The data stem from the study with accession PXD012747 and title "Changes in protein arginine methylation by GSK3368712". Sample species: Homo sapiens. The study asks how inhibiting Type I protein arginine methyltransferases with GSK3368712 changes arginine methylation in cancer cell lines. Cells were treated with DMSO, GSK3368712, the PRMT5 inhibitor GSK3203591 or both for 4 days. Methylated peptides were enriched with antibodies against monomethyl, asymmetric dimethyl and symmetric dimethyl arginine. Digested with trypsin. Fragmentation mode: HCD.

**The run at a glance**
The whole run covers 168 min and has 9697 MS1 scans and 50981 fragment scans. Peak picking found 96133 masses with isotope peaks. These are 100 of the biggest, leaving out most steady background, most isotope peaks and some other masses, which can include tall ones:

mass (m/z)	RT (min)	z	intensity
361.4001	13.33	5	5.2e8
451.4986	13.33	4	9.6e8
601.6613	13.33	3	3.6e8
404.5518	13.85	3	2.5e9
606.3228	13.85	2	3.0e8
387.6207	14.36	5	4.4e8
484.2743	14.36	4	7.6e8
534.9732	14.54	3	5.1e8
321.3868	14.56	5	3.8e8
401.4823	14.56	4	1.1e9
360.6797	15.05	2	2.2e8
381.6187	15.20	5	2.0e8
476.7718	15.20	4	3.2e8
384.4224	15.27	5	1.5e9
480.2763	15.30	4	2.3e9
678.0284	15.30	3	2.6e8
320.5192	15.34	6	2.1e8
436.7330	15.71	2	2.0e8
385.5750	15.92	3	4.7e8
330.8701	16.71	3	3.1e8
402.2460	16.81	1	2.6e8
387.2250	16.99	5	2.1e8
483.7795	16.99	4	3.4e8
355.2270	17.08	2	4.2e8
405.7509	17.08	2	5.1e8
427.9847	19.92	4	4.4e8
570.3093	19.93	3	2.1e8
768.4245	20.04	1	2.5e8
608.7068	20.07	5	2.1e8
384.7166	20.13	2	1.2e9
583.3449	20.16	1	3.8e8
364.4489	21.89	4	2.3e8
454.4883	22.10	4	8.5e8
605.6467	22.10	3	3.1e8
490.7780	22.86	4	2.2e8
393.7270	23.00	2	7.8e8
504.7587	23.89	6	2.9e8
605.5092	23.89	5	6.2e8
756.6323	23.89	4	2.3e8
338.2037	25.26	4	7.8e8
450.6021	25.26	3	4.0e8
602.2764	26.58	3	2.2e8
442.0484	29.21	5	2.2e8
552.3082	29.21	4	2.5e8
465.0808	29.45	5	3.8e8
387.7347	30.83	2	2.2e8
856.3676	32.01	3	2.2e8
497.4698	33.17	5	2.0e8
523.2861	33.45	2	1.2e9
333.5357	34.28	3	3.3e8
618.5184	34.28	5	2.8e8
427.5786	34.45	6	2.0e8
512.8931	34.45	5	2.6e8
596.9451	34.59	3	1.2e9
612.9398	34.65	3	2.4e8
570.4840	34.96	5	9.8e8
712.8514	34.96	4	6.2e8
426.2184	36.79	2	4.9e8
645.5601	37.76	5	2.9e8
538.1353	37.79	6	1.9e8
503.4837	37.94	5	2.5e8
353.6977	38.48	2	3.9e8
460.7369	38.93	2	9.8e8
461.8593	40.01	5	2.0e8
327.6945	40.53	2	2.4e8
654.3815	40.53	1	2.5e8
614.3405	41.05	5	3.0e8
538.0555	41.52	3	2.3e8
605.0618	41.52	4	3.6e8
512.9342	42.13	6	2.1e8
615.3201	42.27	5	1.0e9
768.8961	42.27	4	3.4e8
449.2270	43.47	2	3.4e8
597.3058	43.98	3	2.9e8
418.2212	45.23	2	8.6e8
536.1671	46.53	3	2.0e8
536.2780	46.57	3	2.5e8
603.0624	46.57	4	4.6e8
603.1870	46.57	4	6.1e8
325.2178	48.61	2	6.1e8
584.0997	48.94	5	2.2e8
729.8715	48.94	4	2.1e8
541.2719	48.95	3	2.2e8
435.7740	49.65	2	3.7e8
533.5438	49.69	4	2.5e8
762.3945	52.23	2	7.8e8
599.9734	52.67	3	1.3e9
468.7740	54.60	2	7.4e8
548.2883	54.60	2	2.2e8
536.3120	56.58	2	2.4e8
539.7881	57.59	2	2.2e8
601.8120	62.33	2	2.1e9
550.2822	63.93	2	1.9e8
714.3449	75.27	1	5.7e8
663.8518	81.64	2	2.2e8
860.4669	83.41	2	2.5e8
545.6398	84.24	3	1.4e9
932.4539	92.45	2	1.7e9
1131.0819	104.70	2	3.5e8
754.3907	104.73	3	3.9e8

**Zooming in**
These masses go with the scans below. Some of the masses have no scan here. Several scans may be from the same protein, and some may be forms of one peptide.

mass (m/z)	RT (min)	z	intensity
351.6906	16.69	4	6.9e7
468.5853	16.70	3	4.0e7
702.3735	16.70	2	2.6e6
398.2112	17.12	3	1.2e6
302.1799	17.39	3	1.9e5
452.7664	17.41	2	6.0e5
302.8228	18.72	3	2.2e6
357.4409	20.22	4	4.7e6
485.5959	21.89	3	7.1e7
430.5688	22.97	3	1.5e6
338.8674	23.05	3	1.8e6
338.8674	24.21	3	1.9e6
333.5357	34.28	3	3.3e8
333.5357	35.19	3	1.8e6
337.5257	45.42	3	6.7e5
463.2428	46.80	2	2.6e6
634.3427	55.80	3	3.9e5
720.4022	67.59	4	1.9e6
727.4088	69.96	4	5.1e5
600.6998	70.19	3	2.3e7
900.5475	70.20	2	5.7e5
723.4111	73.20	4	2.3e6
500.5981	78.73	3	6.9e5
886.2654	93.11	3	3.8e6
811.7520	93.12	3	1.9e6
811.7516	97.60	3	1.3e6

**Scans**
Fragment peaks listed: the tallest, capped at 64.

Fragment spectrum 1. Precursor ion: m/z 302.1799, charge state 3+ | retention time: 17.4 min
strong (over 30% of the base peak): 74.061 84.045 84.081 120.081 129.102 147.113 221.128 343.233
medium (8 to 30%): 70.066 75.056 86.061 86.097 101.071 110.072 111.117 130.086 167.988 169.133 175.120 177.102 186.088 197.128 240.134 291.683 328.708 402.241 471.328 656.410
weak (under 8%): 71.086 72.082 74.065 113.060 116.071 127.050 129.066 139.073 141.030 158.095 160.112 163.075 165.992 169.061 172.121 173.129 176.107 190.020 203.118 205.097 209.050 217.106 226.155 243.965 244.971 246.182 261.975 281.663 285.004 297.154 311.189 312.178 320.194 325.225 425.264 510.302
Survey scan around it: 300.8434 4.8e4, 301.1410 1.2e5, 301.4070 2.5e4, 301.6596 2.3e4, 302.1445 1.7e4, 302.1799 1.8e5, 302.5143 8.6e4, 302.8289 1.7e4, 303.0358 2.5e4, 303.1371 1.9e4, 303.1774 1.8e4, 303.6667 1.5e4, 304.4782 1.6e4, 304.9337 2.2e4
Labelled peaks: 147.113: y(1); 74.061: y(1)++; 246.182: y(2); 343.233: y(3); 172.121: y(3)++; 471.328: y(4); 656.410: y(6); 328.708: y(6)++; 402.241: y(7)++; 129.102: y(1)-H2O; 130.086: y(1)-NH3; 325.225: y(3)-H2O; 291.683: y(5)-NH3++; 320.194: y(6)-NH3++; 221.128: a(2); 169.133: internal PV-CO; 177.102: internal FG-CO; 186.088: internal GQ; 197.128: internal PV; 205.097: internal FG; 226.155: internal KP; 70.066: immonium P; 72.082: immonium V; 84.045: immonium Q-NH3; 84.081: immonium K-NH3; 101.071: immonium Q; 120.081: immonium F
Putative peptide: TFGQKPVK
Est. probability: 99%
From: SWI/SNF-related matrix-associated actin-dependent regulator of chromatin subfamily B member 1 (SMARCB1, Q12824)

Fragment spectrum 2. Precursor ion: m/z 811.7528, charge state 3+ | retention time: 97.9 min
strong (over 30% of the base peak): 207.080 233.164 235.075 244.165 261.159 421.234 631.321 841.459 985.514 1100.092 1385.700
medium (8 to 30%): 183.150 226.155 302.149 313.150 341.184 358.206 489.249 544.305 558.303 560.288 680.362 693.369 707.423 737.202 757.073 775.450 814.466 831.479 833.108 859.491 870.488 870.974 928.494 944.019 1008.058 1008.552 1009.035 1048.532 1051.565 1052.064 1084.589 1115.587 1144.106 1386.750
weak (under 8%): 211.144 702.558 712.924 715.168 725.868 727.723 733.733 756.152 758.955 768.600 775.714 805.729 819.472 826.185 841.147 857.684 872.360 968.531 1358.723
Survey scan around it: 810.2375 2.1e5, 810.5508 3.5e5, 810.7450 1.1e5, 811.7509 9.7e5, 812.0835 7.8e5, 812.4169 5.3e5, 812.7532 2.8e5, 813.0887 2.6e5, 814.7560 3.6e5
Labelled peaks: 244.165: y(2); 358.206: y(3); 489.249: y(4); 560.288: y(5); 631.321: y(6); 841.459: y(8); 421.234: y(8)++; 928.494: y(9); 985.514: y(10); 1084.589: y(11); 693.369: y(14)++; 870.488: y(17)++; 944.019: y(18)++; 1008.058: y(19)++; 1051.565: y(20)++; 1100.092: y(21)++; 733.733: y(21)+++; 235.075: b(2); 1048.532: b(9); 226.155: y(2)-H2O; 341.184: y(3)-NH3; 207.080: a(2); 183.150: internal PL-CO; 211.144: internal PL; 302.149: internal PGF; 313.150: internal PSQ; 1052.064: y(20)++ isotope
Putative peptide: M[Oxidation]SPSQFAR[Dimethyl]VPGFVGSPLAAMNPK
Est. probability: 85%
From: Protein PAT1 homolog 1 (PATL1, Q86TB9)

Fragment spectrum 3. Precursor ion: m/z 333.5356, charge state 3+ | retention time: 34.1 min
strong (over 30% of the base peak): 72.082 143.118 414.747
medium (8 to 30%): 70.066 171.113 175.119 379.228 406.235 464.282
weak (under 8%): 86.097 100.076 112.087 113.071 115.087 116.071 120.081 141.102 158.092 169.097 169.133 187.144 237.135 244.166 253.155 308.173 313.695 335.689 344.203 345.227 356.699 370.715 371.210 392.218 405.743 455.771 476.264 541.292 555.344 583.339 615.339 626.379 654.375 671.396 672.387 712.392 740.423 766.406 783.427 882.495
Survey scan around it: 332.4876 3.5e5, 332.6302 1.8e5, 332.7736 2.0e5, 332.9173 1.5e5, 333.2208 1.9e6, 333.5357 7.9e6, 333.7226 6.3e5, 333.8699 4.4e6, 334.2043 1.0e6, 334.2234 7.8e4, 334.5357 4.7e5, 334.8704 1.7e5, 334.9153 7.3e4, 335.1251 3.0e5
Labelled peaks: 175.119: y(1); 345.227: y(3); 476.264: y(4); 379.228: y(6)++; 253.155: y(6)+++; 414.747: y(7)++; 464.282: y(8)++; 171.113: b(2); 654.375: b(6); 158.092: y(1)-NH3; 740.423: y(6)-NH3; 370.715: y(6)-NH3++; 406.235: y(7)-NH3++; 455.771: y(8)-NH3++; 143.118: a(2); 626.379: a(6); 141.102: internal AP-CO; 169.097: internal AP; 583.339: internal PR[Dimethyl]MGL; 70.066: immonium P; 72.082: immonium V; 86.097: immonium L/I; 112.087: immonium R-NH3
Putative peptide: AVAPR[Dimethyl]MGLR
Est. probability: 80%
From: Chromatin target of PRMT1 protein (CHTOP, Q9Y3Y2), if the peptide is right

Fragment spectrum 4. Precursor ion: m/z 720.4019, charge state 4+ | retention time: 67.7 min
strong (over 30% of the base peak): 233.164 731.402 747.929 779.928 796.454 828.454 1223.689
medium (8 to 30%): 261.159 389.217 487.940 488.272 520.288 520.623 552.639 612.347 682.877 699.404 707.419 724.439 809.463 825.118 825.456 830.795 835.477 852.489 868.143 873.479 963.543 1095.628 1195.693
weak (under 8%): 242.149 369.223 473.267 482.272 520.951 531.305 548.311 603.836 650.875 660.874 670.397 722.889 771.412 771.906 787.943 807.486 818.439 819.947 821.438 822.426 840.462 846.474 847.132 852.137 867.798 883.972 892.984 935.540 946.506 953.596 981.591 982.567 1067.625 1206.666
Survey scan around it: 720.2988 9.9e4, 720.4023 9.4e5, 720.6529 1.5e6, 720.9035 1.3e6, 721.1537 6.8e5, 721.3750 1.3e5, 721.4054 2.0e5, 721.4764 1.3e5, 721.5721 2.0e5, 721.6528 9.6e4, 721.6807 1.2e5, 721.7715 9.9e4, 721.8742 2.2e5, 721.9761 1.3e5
Labelled peaks: 369.223: y(3); 682.877: y(12)++; 731.402: y(13)++; 487.940: y(13)+++; 779.928: y(14)++; 520.288: y(14)+++; 828.454: y(15)++; 552.639: y(15)+++; 830.795: y(22)+++; 873.479: y(23)+++; 261.159: b(2); 389.217: b(3); 670.397: b(5); 981.591: b(8); 1095.628: b(9); 1223.689: b(10); 612.347: b(10)++; 660.874: b(11)++; 650.875: y(12)-CH4SO++; 699.404: y(13)-CH4SO++; 722.889: y(13)-NH3++; 747.929: y(14)-CH4SO++; 771.412: y(14)-NH3++; 796.454: y(15)-CH4SO++; 819.947: y(15)-NH3++; 883.972: y(16)-NH3++; 1206.666: b(10)-NH3; 603.836: b(10)-NH3++; 233.164: a(2); 953.596: a(8); 1195.693: a(10); 242.149: internal IQ; 707.419: internal PR[Dimethyl]PTLN; 488.272: y(13)+++ isotope; 520.623: y(14)+++ isotope
Putative peptide: FIQPR[Dimethyl]PTLNQPPPPLIRPANSM[Oxidation]PPR
Est. probability: 35%
From: REST corepressor 3 (RCOR3, Q9P2K3), if the peptide is right

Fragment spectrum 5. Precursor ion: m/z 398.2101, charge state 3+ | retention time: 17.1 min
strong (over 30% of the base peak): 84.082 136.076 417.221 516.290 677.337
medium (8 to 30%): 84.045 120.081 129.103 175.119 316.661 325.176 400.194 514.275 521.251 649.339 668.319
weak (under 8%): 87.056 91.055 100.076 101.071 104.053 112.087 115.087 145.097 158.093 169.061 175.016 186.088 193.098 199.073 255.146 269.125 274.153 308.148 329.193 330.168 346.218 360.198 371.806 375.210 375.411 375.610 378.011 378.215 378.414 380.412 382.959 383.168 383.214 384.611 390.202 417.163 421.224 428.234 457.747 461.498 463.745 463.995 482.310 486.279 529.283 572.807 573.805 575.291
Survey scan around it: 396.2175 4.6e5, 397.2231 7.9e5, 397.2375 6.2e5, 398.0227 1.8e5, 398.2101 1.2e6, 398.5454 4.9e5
Labelled peaks: 175.119: y(1); 360.198: y(3); 417.221: y(4); 516.290: y(5); 329.193: b(3); 514.275: b(5); 677.337: b(6); 158.093: y(1)-NH3; 400.194: y(4)-NH3; 255.146: b(2)-NH3; 330.168: b(6)-H2O++; 486.279: a(5); 649.339: a(6); 186.088: internal GQ; 84.045: immonium Q-NH3; 101.071: immonium Q; 112.087: immonium R-NH3; 136.076: immonium Y
Putative peptide: [Dimethyl]-SRGQGYVGGQR
Est. probability: 90%
From: Heterogeneous nuclear ribonucleoprotein U-like protein 2 (HNRNPUL2, Q1KMD3)

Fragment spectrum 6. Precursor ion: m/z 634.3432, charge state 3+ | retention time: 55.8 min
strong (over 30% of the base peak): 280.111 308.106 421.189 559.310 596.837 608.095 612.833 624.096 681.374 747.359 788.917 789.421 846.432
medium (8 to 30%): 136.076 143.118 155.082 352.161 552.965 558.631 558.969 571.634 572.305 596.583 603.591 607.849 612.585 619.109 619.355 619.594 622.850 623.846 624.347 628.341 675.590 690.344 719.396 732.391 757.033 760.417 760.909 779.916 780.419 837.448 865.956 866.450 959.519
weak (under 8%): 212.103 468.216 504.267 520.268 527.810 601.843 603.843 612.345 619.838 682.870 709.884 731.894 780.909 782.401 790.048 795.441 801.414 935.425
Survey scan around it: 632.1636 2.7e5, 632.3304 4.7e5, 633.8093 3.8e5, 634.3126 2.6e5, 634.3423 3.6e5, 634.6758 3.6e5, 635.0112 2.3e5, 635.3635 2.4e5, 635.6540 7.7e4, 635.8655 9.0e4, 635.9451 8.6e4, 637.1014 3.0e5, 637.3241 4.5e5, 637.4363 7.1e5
Labelled peaks: 559.310: y(10)++; 681.374: y(12)++; 731.894: y(13)++; 760.417: y(14)++; 788.917: y(15)++; 837.448: y(16)++; 558.631: y(16)+++; 865.956: y(17)++; 779.916: y(15)-H2O++; 780.419: y(15)-NH3++; 143.118: a(2); 628.341: prec-H2O+++; 212.103: internal GPG; 789.421: y(15)++ isotope; 866.450: y(17)++ isotope
Putative peptide: GLGPGGTPFPGQGPPQR[Dimethyl]PR
Est. probability: 30%
From: Histone-lysine N-methyltransferase 2D (KMT2D, O14686), if the peptide is right

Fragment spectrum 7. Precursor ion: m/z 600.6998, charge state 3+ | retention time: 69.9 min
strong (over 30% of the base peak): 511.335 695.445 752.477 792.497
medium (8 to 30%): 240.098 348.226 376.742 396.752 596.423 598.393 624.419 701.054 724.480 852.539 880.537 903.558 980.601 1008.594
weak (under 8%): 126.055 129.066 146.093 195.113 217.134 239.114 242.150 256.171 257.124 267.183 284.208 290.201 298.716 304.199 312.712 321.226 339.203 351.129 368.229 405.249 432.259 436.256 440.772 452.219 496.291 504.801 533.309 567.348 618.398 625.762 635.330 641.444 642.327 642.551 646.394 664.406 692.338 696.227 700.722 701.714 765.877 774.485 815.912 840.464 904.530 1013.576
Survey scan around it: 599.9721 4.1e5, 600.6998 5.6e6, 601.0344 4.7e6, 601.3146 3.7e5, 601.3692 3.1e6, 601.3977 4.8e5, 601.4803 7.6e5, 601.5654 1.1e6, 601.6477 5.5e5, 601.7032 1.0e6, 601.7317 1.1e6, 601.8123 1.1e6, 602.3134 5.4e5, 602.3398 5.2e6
Labelled peaks: 598.393: y(5); 695.445: y(6); 348.226: y(6)++; 792.497: y(7); 396.752: y(7)++; 284.208: b(2); 511.335: b(4); 256.171: b(4)++; 624.419: b(5); 312.712: b(5)++; 752.477: b(6); 376.742: b(6)++; 880.537: b(7); 440.772: b(7)++; 1008.594: b(8); 504.801: b(8)++; 267.183: b(2)-NH3; 304.199: b(5)-NH3++; 368.229: b(6)-NH3++; 432.259: b(7)-NH3++; 496.291: b(8)-NH3++; 596.423: a(5); 724.480: a(6); 852.539: a(7); 980.601: a(8); 195.113: internal PP; 242.150: internal LQ; 257.124: internal QQ; 339.203: internal PLQ; 405.249: internal PPPL; 436.256: internal PPLQ; 533.309: internal PPPLQ; 646.394: internal PPPLQI
Putative peptide: VR[Dimethyl]INLQQQPPPLQIK
Est. probability: 90%
From: TOX high mobility group box family member 4 (TOX4, O94842)

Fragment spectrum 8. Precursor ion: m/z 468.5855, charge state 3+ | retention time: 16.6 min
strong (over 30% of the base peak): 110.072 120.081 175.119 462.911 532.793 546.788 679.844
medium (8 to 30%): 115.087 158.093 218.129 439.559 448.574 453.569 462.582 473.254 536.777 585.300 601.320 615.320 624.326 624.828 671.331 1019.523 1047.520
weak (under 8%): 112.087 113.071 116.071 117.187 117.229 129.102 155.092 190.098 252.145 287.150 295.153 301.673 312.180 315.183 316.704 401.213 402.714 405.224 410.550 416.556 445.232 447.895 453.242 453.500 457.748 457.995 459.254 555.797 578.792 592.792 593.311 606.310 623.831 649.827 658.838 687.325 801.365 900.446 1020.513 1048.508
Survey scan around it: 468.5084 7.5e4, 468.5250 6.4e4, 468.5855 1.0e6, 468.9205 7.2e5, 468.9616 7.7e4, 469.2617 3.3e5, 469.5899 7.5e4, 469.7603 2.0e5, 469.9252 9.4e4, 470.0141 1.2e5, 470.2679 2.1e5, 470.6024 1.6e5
Labelled peaks: 175.119: y(1); 312.180: y(2); 459.254: y(3); 287.150: y(5)++; 687.325: y(7); 801.365: y(9); 536.777: y(11)++; 473.254: b(10)++; 546.788: b(11)++; 615.320: b(12)++; 158.093: y(1)-NH3; 295.153: y(2)-NH3; 315.183: b(2)-NH3; 606.310: b(12)-H2O++; 462.582: prec-H2O+++; 462.911: prec-NH3+++; 110.072: immonium H; 112.087: immonium R-NH3; 120.081: immonium F
Putative peptide: FR[Dimethyl]SR[Dimethyl]GGGGGGFHR
Est. probability: 90%
From: Splicing factor, proline- and glutamine-rich (SFPQ, P23246)

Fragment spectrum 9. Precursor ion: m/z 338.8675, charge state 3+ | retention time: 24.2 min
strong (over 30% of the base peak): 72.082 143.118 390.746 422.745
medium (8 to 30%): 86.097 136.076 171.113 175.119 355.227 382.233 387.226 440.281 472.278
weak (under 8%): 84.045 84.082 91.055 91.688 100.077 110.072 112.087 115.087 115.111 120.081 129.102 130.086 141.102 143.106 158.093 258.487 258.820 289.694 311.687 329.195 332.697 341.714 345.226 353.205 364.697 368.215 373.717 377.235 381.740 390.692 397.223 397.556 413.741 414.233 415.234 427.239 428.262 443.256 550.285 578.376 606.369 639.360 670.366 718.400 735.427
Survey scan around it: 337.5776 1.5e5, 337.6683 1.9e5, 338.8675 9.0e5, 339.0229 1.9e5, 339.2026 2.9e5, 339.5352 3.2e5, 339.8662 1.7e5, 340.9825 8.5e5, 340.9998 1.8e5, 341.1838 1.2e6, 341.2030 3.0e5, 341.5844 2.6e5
Labelled peaks: 175.119: y(1); 345.226: y(3); 387.226: y(6)++; 258.487: y(6)+++; 422.745: y(7)++; 472.278: y(8)++; 171.113: b(2); 670.366: b(6); 158.093: y(1)-NH3; 428.262: y(4)-CH4SO; 355.227: y(6)-CH4SO++; 390.746: y(7)-CH4SO++; 414.233: y(7)-NH3++; 440.281: y(8)-CH4SO++; 606.369: b(6)-CH4SO; 143.118: a(2); 72.082: immonium V; 86.097: immonium L/I; 112.087: immonium R-NH3
Putative peptide: AVAPR[Dimethyl]M[Oxidation]GLR
Est. probability: 85%
From: Chromatin target of PRMT1 protein (CHTOP, Q9Y3Y2)

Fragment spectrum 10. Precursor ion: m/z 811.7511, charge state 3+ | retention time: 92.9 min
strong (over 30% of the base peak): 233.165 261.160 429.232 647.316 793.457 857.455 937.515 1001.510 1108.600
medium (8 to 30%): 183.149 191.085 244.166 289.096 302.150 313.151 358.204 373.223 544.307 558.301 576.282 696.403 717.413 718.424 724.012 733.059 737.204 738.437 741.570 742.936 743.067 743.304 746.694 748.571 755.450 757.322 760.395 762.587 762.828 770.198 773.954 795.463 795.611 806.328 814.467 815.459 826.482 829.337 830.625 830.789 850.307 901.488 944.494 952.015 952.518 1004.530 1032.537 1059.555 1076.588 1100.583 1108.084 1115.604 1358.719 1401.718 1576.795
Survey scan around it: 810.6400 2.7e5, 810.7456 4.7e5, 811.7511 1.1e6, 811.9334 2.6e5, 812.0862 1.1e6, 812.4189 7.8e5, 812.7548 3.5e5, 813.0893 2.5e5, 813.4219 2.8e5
Labelled peaks: 244.166: y(2); 358.204: y(3); 576.282: y(5); 647.316: y(6); 760.395: y(7); 857.455: y(8); 429.232: y(8)++; 944.494: y(9); 1001.510: y(10); 1100.583: y(11); 1401.718: y(14); 952.015: y(18)++; 1059.555: y(20)++; 1108.084: y(21)++; 1032.537: b(9); 1576.795: b(15); 696.403: y(7)-CH4SO; 793.457: y(8)-CH4SO; 937.515: y(10)-CH4SO; 191.085: a(2); 1004.530: a(9); 302.150: internal PGF; 313.151: internal PSQ; 952.518: y(18)++ isotope
Putative peptide: MSPSQFAR[Dimethyl]VPGFVGSPLAAM[Oxidation]NPK
Est. probability: 85%
From: Protein PAT1 homolog 1 (PATL1, Q86TB9)

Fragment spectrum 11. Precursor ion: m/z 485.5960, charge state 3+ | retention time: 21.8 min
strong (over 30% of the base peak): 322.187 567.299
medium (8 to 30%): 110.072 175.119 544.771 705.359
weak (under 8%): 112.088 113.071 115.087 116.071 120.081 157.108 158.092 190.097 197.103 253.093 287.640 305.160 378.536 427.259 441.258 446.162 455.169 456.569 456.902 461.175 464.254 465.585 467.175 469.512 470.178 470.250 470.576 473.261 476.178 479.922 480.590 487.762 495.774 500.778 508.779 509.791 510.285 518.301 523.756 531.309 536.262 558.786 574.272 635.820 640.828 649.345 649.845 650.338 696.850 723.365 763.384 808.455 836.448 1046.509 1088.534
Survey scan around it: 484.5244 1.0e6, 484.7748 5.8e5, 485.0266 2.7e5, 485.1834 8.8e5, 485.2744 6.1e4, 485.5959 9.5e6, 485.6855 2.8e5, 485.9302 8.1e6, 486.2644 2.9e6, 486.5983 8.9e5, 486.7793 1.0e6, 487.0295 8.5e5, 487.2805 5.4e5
Labelled peaks: none made
Putative peptide: no reliable match

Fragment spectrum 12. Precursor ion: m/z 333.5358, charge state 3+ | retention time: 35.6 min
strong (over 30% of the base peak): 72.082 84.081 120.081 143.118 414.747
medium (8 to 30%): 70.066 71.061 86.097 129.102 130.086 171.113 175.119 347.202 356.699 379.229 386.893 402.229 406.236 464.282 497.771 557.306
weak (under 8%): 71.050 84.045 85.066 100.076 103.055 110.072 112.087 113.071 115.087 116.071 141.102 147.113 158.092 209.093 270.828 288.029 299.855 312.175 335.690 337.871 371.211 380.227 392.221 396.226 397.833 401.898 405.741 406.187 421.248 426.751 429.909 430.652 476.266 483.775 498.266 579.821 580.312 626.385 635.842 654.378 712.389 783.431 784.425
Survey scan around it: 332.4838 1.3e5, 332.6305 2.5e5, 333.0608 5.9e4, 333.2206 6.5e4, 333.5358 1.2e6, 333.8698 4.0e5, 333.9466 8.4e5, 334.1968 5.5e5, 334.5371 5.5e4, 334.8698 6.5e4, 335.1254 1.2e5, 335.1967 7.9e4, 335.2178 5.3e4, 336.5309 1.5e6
Compared with scan 9, the neutral mass is about 16.00 Da lighter. Shared peaks include scan 9's b(2) and y(1). Shifted by that mass, divided by the ion's charge: that scan's b(6) to 654.378, y(6)++ to 379.229, y(7)++ to 414.747, y(8)++ to 464.282.
Labelled peaks: 175.119: y(1); 476.266: y(4); 379.229: y(6)++; 414.747: y(7)++; 464.282: y(8)++; 171.113: b(2); 654.378: b(6); 158.092: y(1)-NH3; 406.236: y(7)-NH3++; 143.118: a(2); 626.385: a(6); 70.066: immonium P; 72.082: immonium V; 86.097: immonium L/I; 112.087: immonium R-NH3
Putative peptide: AVAPR[Dimethyl]MGLR
Est. probability: 85%
From: Chromatin target of PRMT1 protein (CHTOP, Q9Y3Y2)

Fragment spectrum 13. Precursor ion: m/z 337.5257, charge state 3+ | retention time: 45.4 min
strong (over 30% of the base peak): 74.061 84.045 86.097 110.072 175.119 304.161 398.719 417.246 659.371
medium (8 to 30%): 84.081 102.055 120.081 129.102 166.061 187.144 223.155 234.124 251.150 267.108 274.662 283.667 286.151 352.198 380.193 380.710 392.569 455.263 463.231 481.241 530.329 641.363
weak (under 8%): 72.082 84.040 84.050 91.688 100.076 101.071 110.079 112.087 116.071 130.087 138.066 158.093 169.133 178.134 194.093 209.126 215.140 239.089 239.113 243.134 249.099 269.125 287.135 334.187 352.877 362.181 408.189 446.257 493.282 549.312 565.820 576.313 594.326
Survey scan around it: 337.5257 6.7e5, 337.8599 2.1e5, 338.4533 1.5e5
Labelled peaks: 175.119: y(1); 304.161: y(2); 417.246: y(3); 209.126: y(3)++; 530.329: y(4); 659.371: y(5); 398.719: y(6)++; 455.263: y(7)++; 215.140: b(2); 352.198: b(3); 481.241: b(4); 594.326: b(5); 158.093: y(1)-NH3; 286.151: y(2)-H2O; 287.135: y(2)-NH3; 641.363: y(5)-H2O; 446.257: y(7)-H2O++; 334.187: b(3)-H2O; 463.231: b(4)-H2O; 576.313: b(5)-H2O; 74.061: a(1); 187.144: a(2); 223.155: internal LH-CO; 239.113: internal HE-CO; 243.134: internal EL; 249.099: internal HE-H2O; 251.150: internal LH; 267.108: internal HE; 362.181: internal LHE-H2O; 380.193: internal LHE; 84.045: immonium E-H2O; 86.097: immonium L/I; 102.055: immonium E; 110.072: immonium H; 112.087: immonium R-NH3
Putative peptide: TLHELLER
Est. probability: 99%
From: SAM and SH3 domain-containing protein 3 (SASH3, O75995)

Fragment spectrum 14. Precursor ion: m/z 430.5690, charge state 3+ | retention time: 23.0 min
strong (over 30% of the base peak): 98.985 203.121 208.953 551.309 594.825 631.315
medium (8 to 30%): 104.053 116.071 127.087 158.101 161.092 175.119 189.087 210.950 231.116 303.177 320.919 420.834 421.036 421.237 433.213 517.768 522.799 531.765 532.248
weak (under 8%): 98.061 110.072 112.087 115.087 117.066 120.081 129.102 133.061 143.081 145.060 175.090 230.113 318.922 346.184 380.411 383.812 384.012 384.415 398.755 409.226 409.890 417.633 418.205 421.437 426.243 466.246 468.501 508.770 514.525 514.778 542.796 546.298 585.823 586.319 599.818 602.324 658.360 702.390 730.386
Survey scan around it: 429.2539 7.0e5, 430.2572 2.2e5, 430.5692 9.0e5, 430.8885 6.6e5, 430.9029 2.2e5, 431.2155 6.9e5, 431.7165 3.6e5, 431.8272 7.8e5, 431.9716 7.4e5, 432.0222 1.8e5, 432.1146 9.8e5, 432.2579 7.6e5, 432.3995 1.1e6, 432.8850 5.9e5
Labelled peaks: 175.119: y(1); 346.184: y(3); 433.213: y(4); 546.298: y(5); 702.390: y(7); 522.799: y(10)++; 551.309: y(11)++; 594.825: y(12)++; 189.087: b(2); 542.796: y(11)-NH3++; 585.823: y(12)-H2O++; 161.092: a(2); 112.087: immonium R-NH3
Putative peptide: TSGGTR[Dimethyl]GVLSGNR
Est. probability: 85%
From: Apoptotic chromatin condensation inducer in the nucleus (ACIN1, Q9UKV3)

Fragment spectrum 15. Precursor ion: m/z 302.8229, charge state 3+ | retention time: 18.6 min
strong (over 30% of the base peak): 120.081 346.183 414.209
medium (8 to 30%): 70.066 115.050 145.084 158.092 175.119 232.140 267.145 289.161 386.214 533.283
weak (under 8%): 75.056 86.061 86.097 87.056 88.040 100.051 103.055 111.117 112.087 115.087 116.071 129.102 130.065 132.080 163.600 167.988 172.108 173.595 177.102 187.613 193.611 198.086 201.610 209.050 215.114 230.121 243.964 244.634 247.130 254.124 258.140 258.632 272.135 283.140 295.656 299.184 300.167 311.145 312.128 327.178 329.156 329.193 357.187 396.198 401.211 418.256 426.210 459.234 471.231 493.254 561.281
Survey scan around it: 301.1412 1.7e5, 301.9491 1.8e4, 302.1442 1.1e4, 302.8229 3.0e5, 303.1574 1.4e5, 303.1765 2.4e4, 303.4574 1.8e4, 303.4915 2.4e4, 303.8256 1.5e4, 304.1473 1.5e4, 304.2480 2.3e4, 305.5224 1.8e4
Labelled peaks: 175.119: y(1); 232.140: y(2); 346.183: y(3); 173.595: y(3)++; 493.254: y(4); 247.130: y(4)++; 414.209: b(3); 561.281: b(4); 158.092: y(1)-NH3; 215.114: y(2)-NH3; 329.156: y(3)-NH3; 396.198: b(3)-H2O; 386.214: a(3); 533.283: a(4); 86.097: immonium L/I; 87.056: immonium N; 112.087: immonium R-NH3; 120.081: immonium F
Putative peptide: LHYFNGR
Est. probability: 70%
From: Glutathione S-transferase A3 (GSTA3, Q16772), if the peptide is right

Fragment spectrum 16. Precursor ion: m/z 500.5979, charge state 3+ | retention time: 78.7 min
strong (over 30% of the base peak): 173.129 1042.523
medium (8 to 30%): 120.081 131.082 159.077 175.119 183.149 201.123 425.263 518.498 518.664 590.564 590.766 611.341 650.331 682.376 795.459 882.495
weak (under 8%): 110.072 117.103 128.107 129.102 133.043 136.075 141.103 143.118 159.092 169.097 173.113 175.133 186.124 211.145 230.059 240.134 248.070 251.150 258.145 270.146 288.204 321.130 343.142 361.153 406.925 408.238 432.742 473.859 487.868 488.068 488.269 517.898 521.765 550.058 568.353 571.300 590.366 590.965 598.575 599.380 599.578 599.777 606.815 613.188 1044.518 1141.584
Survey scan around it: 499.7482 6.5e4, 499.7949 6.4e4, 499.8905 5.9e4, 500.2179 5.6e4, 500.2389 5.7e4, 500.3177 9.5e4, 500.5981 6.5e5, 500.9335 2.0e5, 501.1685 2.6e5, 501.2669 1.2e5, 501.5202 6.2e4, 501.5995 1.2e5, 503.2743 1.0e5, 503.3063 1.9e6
Labelled peaks: 175.119: y(1); 288.204: y(2); 425.263: y(3); 611.341: y(4); 682.376: y(5); 795.459: y(6); 882.495: y(7); 1042.523: y(8); 521.765: y(8)++; 1141.584: y(9); 571.300: y(9)++; 606.815: y(10)++; 650.331: y(11)++; 201.123: b(2); 408.238: y(3)-NH3; 432.742: y(7)-H2O++; 270.146: b(3)-H2O; 173.129: a(2); 131.082: internal SA-CO; 159.077: internal SA; 230.059: internal C[Carbamidomethyl]S-H2O; 240.134: internal VSA-H2O; 248.070: internal C[Carbamidomethyl]S; 251.150: internal HI; 258.145: internal VSA; 343.142: internal C[Carbamidomethyl]SL-H2O; 361.153: internal C[Carbamidomethyl]SL; 110.072: immonium H; 133.043: immonium C(cam); 159.092: immonium W
Putative peptide: TVSAVC[Carbamidomethyl]SLAWHIR
Est. probability: 99%
From: Lysine-specific demethylase 9 (RSBN1, Q5VWQ0) (or a close relative)

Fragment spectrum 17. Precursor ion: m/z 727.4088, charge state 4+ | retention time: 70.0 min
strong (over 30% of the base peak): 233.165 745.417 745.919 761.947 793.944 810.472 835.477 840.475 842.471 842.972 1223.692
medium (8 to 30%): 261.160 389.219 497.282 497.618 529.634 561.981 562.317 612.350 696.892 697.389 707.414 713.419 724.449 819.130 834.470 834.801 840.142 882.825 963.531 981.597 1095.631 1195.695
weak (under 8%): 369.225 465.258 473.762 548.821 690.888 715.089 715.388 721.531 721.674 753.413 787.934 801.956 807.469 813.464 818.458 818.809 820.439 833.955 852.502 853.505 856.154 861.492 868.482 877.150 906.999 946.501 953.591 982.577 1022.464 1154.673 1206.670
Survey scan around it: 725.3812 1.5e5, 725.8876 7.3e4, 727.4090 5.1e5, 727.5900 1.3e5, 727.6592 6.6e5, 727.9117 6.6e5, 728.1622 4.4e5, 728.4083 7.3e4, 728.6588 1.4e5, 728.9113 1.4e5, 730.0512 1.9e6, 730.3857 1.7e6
Labelled peaks: 369.225: y(3); 696.892: y(12)++; 745.417: y(13)++; 497.282: y(13)+++; 793.944: y(14)++; 529.634: y(14)+++; 842.471: y(15)++; 561.981: y(15)+++; 963.531: y(17)++; 840.142: y(22)+++; 882.825: y(23)+++; 261.160: b(2); 389.219: b(3); 981.597: b(8); 1095.631: b(9); 1223.692: b(10); 612.350: b(10)++; 713.419: y(13)-CH4SO++; 761.947: y(14)-CH4SO++; 810.472: y(15)-CH4SO++; 833.955: y(15)-NH3++; 1206.670: b(10)-NH3; 233.165: a(2); 953.591: a(8); 1195.695: a(10); 497.618: y(13)+++ isotope; 562.317: y(15)+++ isotope; 697.389: y(12)++ isotope; 745.919: y(13)++ isotope; 840.475: y(22)+++ isotope; 842.972: y(15)++ isotope
Putative peptide: FIQPR[Dimethyl]PTLNQPPPPLIR[Dimethyl]PANSM[Oxidation]PPR
Est. probability: 25%
From: REST corepressor 3 (RCOR3, Q9P2K3), if the peptide is right

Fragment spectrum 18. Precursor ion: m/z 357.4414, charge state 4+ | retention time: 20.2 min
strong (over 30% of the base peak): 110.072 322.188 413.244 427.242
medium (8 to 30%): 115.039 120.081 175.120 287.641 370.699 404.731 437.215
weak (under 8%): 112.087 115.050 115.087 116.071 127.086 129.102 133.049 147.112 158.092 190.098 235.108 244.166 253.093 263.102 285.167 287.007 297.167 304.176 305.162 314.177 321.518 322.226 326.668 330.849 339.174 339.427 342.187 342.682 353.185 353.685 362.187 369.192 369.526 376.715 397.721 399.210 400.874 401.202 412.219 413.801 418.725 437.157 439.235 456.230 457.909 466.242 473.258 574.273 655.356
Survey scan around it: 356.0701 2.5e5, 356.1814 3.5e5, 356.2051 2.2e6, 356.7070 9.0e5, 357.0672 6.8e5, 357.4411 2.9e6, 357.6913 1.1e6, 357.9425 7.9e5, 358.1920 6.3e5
Labelled peaks: 175.120: y(1); 322.188: y(2); 437.215: y(3); 574.273: y(4); 287.641: y(4)++; 401.202: y(7)++; 342.187: b(8)++; 370.699: b(9)++; 427.242: b(10)++; 285.167: b(10)+++; 330.849: b(11)+++; 369.192: b(12)+++; 158.092: y(1)-NH3; 304.176: y(2)-H2O; 305.162: y(2)-NH3; 339.174: b(4)-NH3; 362.187: b(9)-NH3++; 418.725: b(10)-NH3++; 353.185: prec-NH3++++; 115.050: internal GG; 235.108: internal DF-CO; 253.093: internal HD; 263.102: internal DF; 110.072: immonium H; 112.087: immonium R-NH3; 120.081: immonium F; 369.526: b(12)+++ isotope
Putative peptide: R[Dimethyl]GGGGGRGGLHDFR
Est. probability: 45%
Not ruled out: RGGGGGR[Dimethyl]GGLHDFR [40%]
The site of the modification is ambiguous.
From: Splicing factor, proline- and glutamine-rich (SFPQ, P23246)

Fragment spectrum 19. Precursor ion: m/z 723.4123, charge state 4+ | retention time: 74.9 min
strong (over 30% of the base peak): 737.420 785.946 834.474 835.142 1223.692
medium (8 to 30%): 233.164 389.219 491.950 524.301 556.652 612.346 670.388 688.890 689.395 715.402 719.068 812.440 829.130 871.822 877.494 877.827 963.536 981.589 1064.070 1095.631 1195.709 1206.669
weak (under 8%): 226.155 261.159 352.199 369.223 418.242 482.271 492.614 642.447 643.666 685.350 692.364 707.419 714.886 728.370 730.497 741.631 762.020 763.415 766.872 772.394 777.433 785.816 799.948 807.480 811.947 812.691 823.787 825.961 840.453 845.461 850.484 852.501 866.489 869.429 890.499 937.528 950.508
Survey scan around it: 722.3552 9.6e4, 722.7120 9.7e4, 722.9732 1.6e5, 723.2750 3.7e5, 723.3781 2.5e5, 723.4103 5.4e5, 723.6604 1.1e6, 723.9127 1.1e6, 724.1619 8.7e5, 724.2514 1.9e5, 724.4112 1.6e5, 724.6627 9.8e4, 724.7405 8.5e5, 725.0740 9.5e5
Labelled peaks: 369.223: y(3); 869.429: y(8); 688.890: y(12)++; 737.420: y(13)++; 491.950: y(13)+++; 785.946: y(14)++; 524.301: y(14)+++; 834.474: y(15)++; 556.652: y(15)+++; 877.494: y(23)+++; 261.159: b(2); 389.219: b(3); 981.589: b(8); 1095.631: b(9); 1223.692: b(10); 612.346: b(10)++; 352.199: y(3)-NH3; 777.433: y(14)-NH3++; 825.961: y(15)-NH3++; 850.484: b(7)-H2O; 1206.669: b(10)-NH3; 233.164: a(2); 707.419: internal PR[Dimethyl]PTLN; 689.395: y(12)++ isotope; 877.827: y(23)+++ isotope
Putative peptide: FIQPR[Dimethyl]PTLNQPPPPLIR[Dimethyl]PANSMPPR
Est. probability: 35%
From: REST corepressor 3 (RCOR3, Q9P2K3), if the peptide is right

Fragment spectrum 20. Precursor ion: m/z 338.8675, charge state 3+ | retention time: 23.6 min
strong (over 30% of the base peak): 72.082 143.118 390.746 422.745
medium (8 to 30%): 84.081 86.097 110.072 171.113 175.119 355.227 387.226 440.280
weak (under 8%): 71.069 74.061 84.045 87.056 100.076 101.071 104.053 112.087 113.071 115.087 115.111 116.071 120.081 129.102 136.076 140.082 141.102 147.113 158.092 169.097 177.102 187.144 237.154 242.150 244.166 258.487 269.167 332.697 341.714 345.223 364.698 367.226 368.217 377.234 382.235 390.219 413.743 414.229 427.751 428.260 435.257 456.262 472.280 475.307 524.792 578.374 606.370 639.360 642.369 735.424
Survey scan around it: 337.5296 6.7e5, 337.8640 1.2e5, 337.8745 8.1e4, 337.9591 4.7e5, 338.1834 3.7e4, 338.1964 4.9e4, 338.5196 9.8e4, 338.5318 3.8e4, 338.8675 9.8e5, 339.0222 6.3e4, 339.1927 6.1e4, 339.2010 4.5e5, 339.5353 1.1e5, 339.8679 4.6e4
The same precursor as scan 9. Shared peaks include that scan's b(2), y(1), y(3), y(6)++, y(6)+++, y(7)++ and y(8)++.
Labelled peaks: 175.119: y(1); 345.223: y(3); 387.226: y(6)++; 258.487: y(6)+++; 422.745: y(7)++; 472.280: y(8)++; 171.113: b(2); 242.150: b(3); 158.092: y(1)-NH3; 428.260: y(4)-CH4SO; 355.227: y(6)-CH4SO++; 390.746: y(7)-CH4SO++; 414.229: y(7)-NH3++; 440.280: y(8)-CH4SO++; 606.370: b(6)-CH4SO; 143.118: a(2); 141.102: internal AP-CO; 169.097: internal AP; 72.082: immonium V; 86.097: immonium L/I; 104.053: immonium M; 112.087: immonium R-NH3
Putative peptide: AVAPR[Dimethyl]M[Oxidation]GLR
Est. probability: 85%
From: Chromatin target of PRMT1 protein (CHTOP, Q9Y3Y2)

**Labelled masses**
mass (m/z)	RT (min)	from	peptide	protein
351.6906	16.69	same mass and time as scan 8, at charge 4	FR[Dimethyl]SR[Dimethyl]GGGGGGFHR	SFPQ
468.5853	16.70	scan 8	FR[Dimethyl]SR[Dimethyl]GGGGGGFHR	SFPQ
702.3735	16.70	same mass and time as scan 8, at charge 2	FR[Dimethyl]SR[Dimethyl]GGGGGGFHR	SFPQ
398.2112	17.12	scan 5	[Dimethyl]-SRGQGYVGGQR	HNRNPUL2
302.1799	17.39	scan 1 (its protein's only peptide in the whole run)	TFGQKPVK	SMARCB1 (rests on one peptide)
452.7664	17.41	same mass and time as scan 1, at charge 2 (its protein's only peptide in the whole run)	TFGQKPVK	SMARCB1 (rests on one peptide)
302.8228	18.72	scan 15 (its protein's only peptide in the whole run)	LHYFNGR (uncertain)	GSTA3, if the peptide is right (rests on one peptide)
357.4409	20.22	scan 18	R[Dimethyl]GGGGGRGGLHDFR (site uncertain)	SFPQ
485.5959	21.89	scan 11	not assigned	-
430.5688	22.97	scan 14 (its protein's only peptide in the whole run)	TSGGTR[Dimethyl]GVLSGNR	ACIN1 (rests on one peptide)
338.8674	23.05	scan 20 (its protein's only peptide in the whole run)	AVAPR[Dimethyl]M[Oxidation]GLR	CHTOP (rests on one peptide)
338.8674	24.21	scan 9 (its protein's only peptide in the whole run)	AVAPR[Dimethyl]M[Oxidation]GLR	CHTOP (rests on one peptide)
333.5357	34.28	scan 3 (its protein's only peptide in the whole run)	AVAPR[Dimethyl]MGLR (uncertain)	CHTOP, if the peptide is right (rests on one peptide)
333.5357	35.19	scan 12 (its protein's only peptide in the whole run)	AVAPR[Dimethyl]MGLR	CHTOP (rests on one peptide)
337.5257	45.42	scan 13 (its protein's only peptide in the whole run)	TLHELLER	SASH3 (rests on one peptide)
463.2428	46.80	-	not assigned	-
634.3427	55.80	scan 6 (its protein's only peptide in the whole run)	GLGPGGTPFPGQGPPQR[Dimethyl]PR (only a guess)	KMT2D, if the peptide is right (rests on one peptide)
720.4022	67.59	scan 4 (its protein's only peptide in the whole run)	FIQPR[Dimethyl]PTLNQPPPPLIRPANSM[Oxidation]PPR (only a guess)	RCOR3, if the peptide is right (rests on one peptide)
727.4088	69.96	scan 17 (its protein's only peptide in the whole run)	FIQPR[Dimethyl]PTLNQPPPPLIR[Dimethyl]PANSM[Oxidation]PPR (only a guess)	RCOR3, if the peptide is right (rests on one peptide)
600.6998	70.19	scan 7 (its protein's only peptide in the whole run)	VR[Dimethyl]INLQQQPPPLQIK	TOX4 (rests on one peptide)
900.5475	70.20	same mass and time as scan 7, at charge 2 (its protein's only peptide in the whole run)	VR[Dimethyl]INLQQQPPPLQIK	TOX4 (rests on one peptide)
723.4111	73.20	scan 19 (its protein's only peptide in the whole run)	FIQPR[Dimethyl]PTLNQPPPPLIR[Dimethyl]PANSMPPR (only a guess)	RCOR3, if the peptide is right (rests on one peptide)
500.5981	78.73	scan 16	TVSAVC[Carbamidomethyl]SLAWHIR	RSBN1 (or a close relative)
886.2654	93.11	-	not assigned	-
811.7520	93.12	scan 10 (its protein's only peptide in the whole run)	MSPSQFAR[Dimethyl]VPGFVGSPLAAM[Oxidation]NPK	PATL1 (rests on one peptide)
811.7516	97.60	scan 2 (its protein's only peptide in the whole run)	M[Oxidation]SPSQFAR[Dimethyl]VPGFVGSPLAAMNPK	PATL1 (rests on one peptide)

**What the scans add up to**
- Scans 8 and 18: 2 peptides of Splicing factor, proline- and glutamine-rich (SFPQ, P23246). These scans cover residues 6-32 of its 707 residues.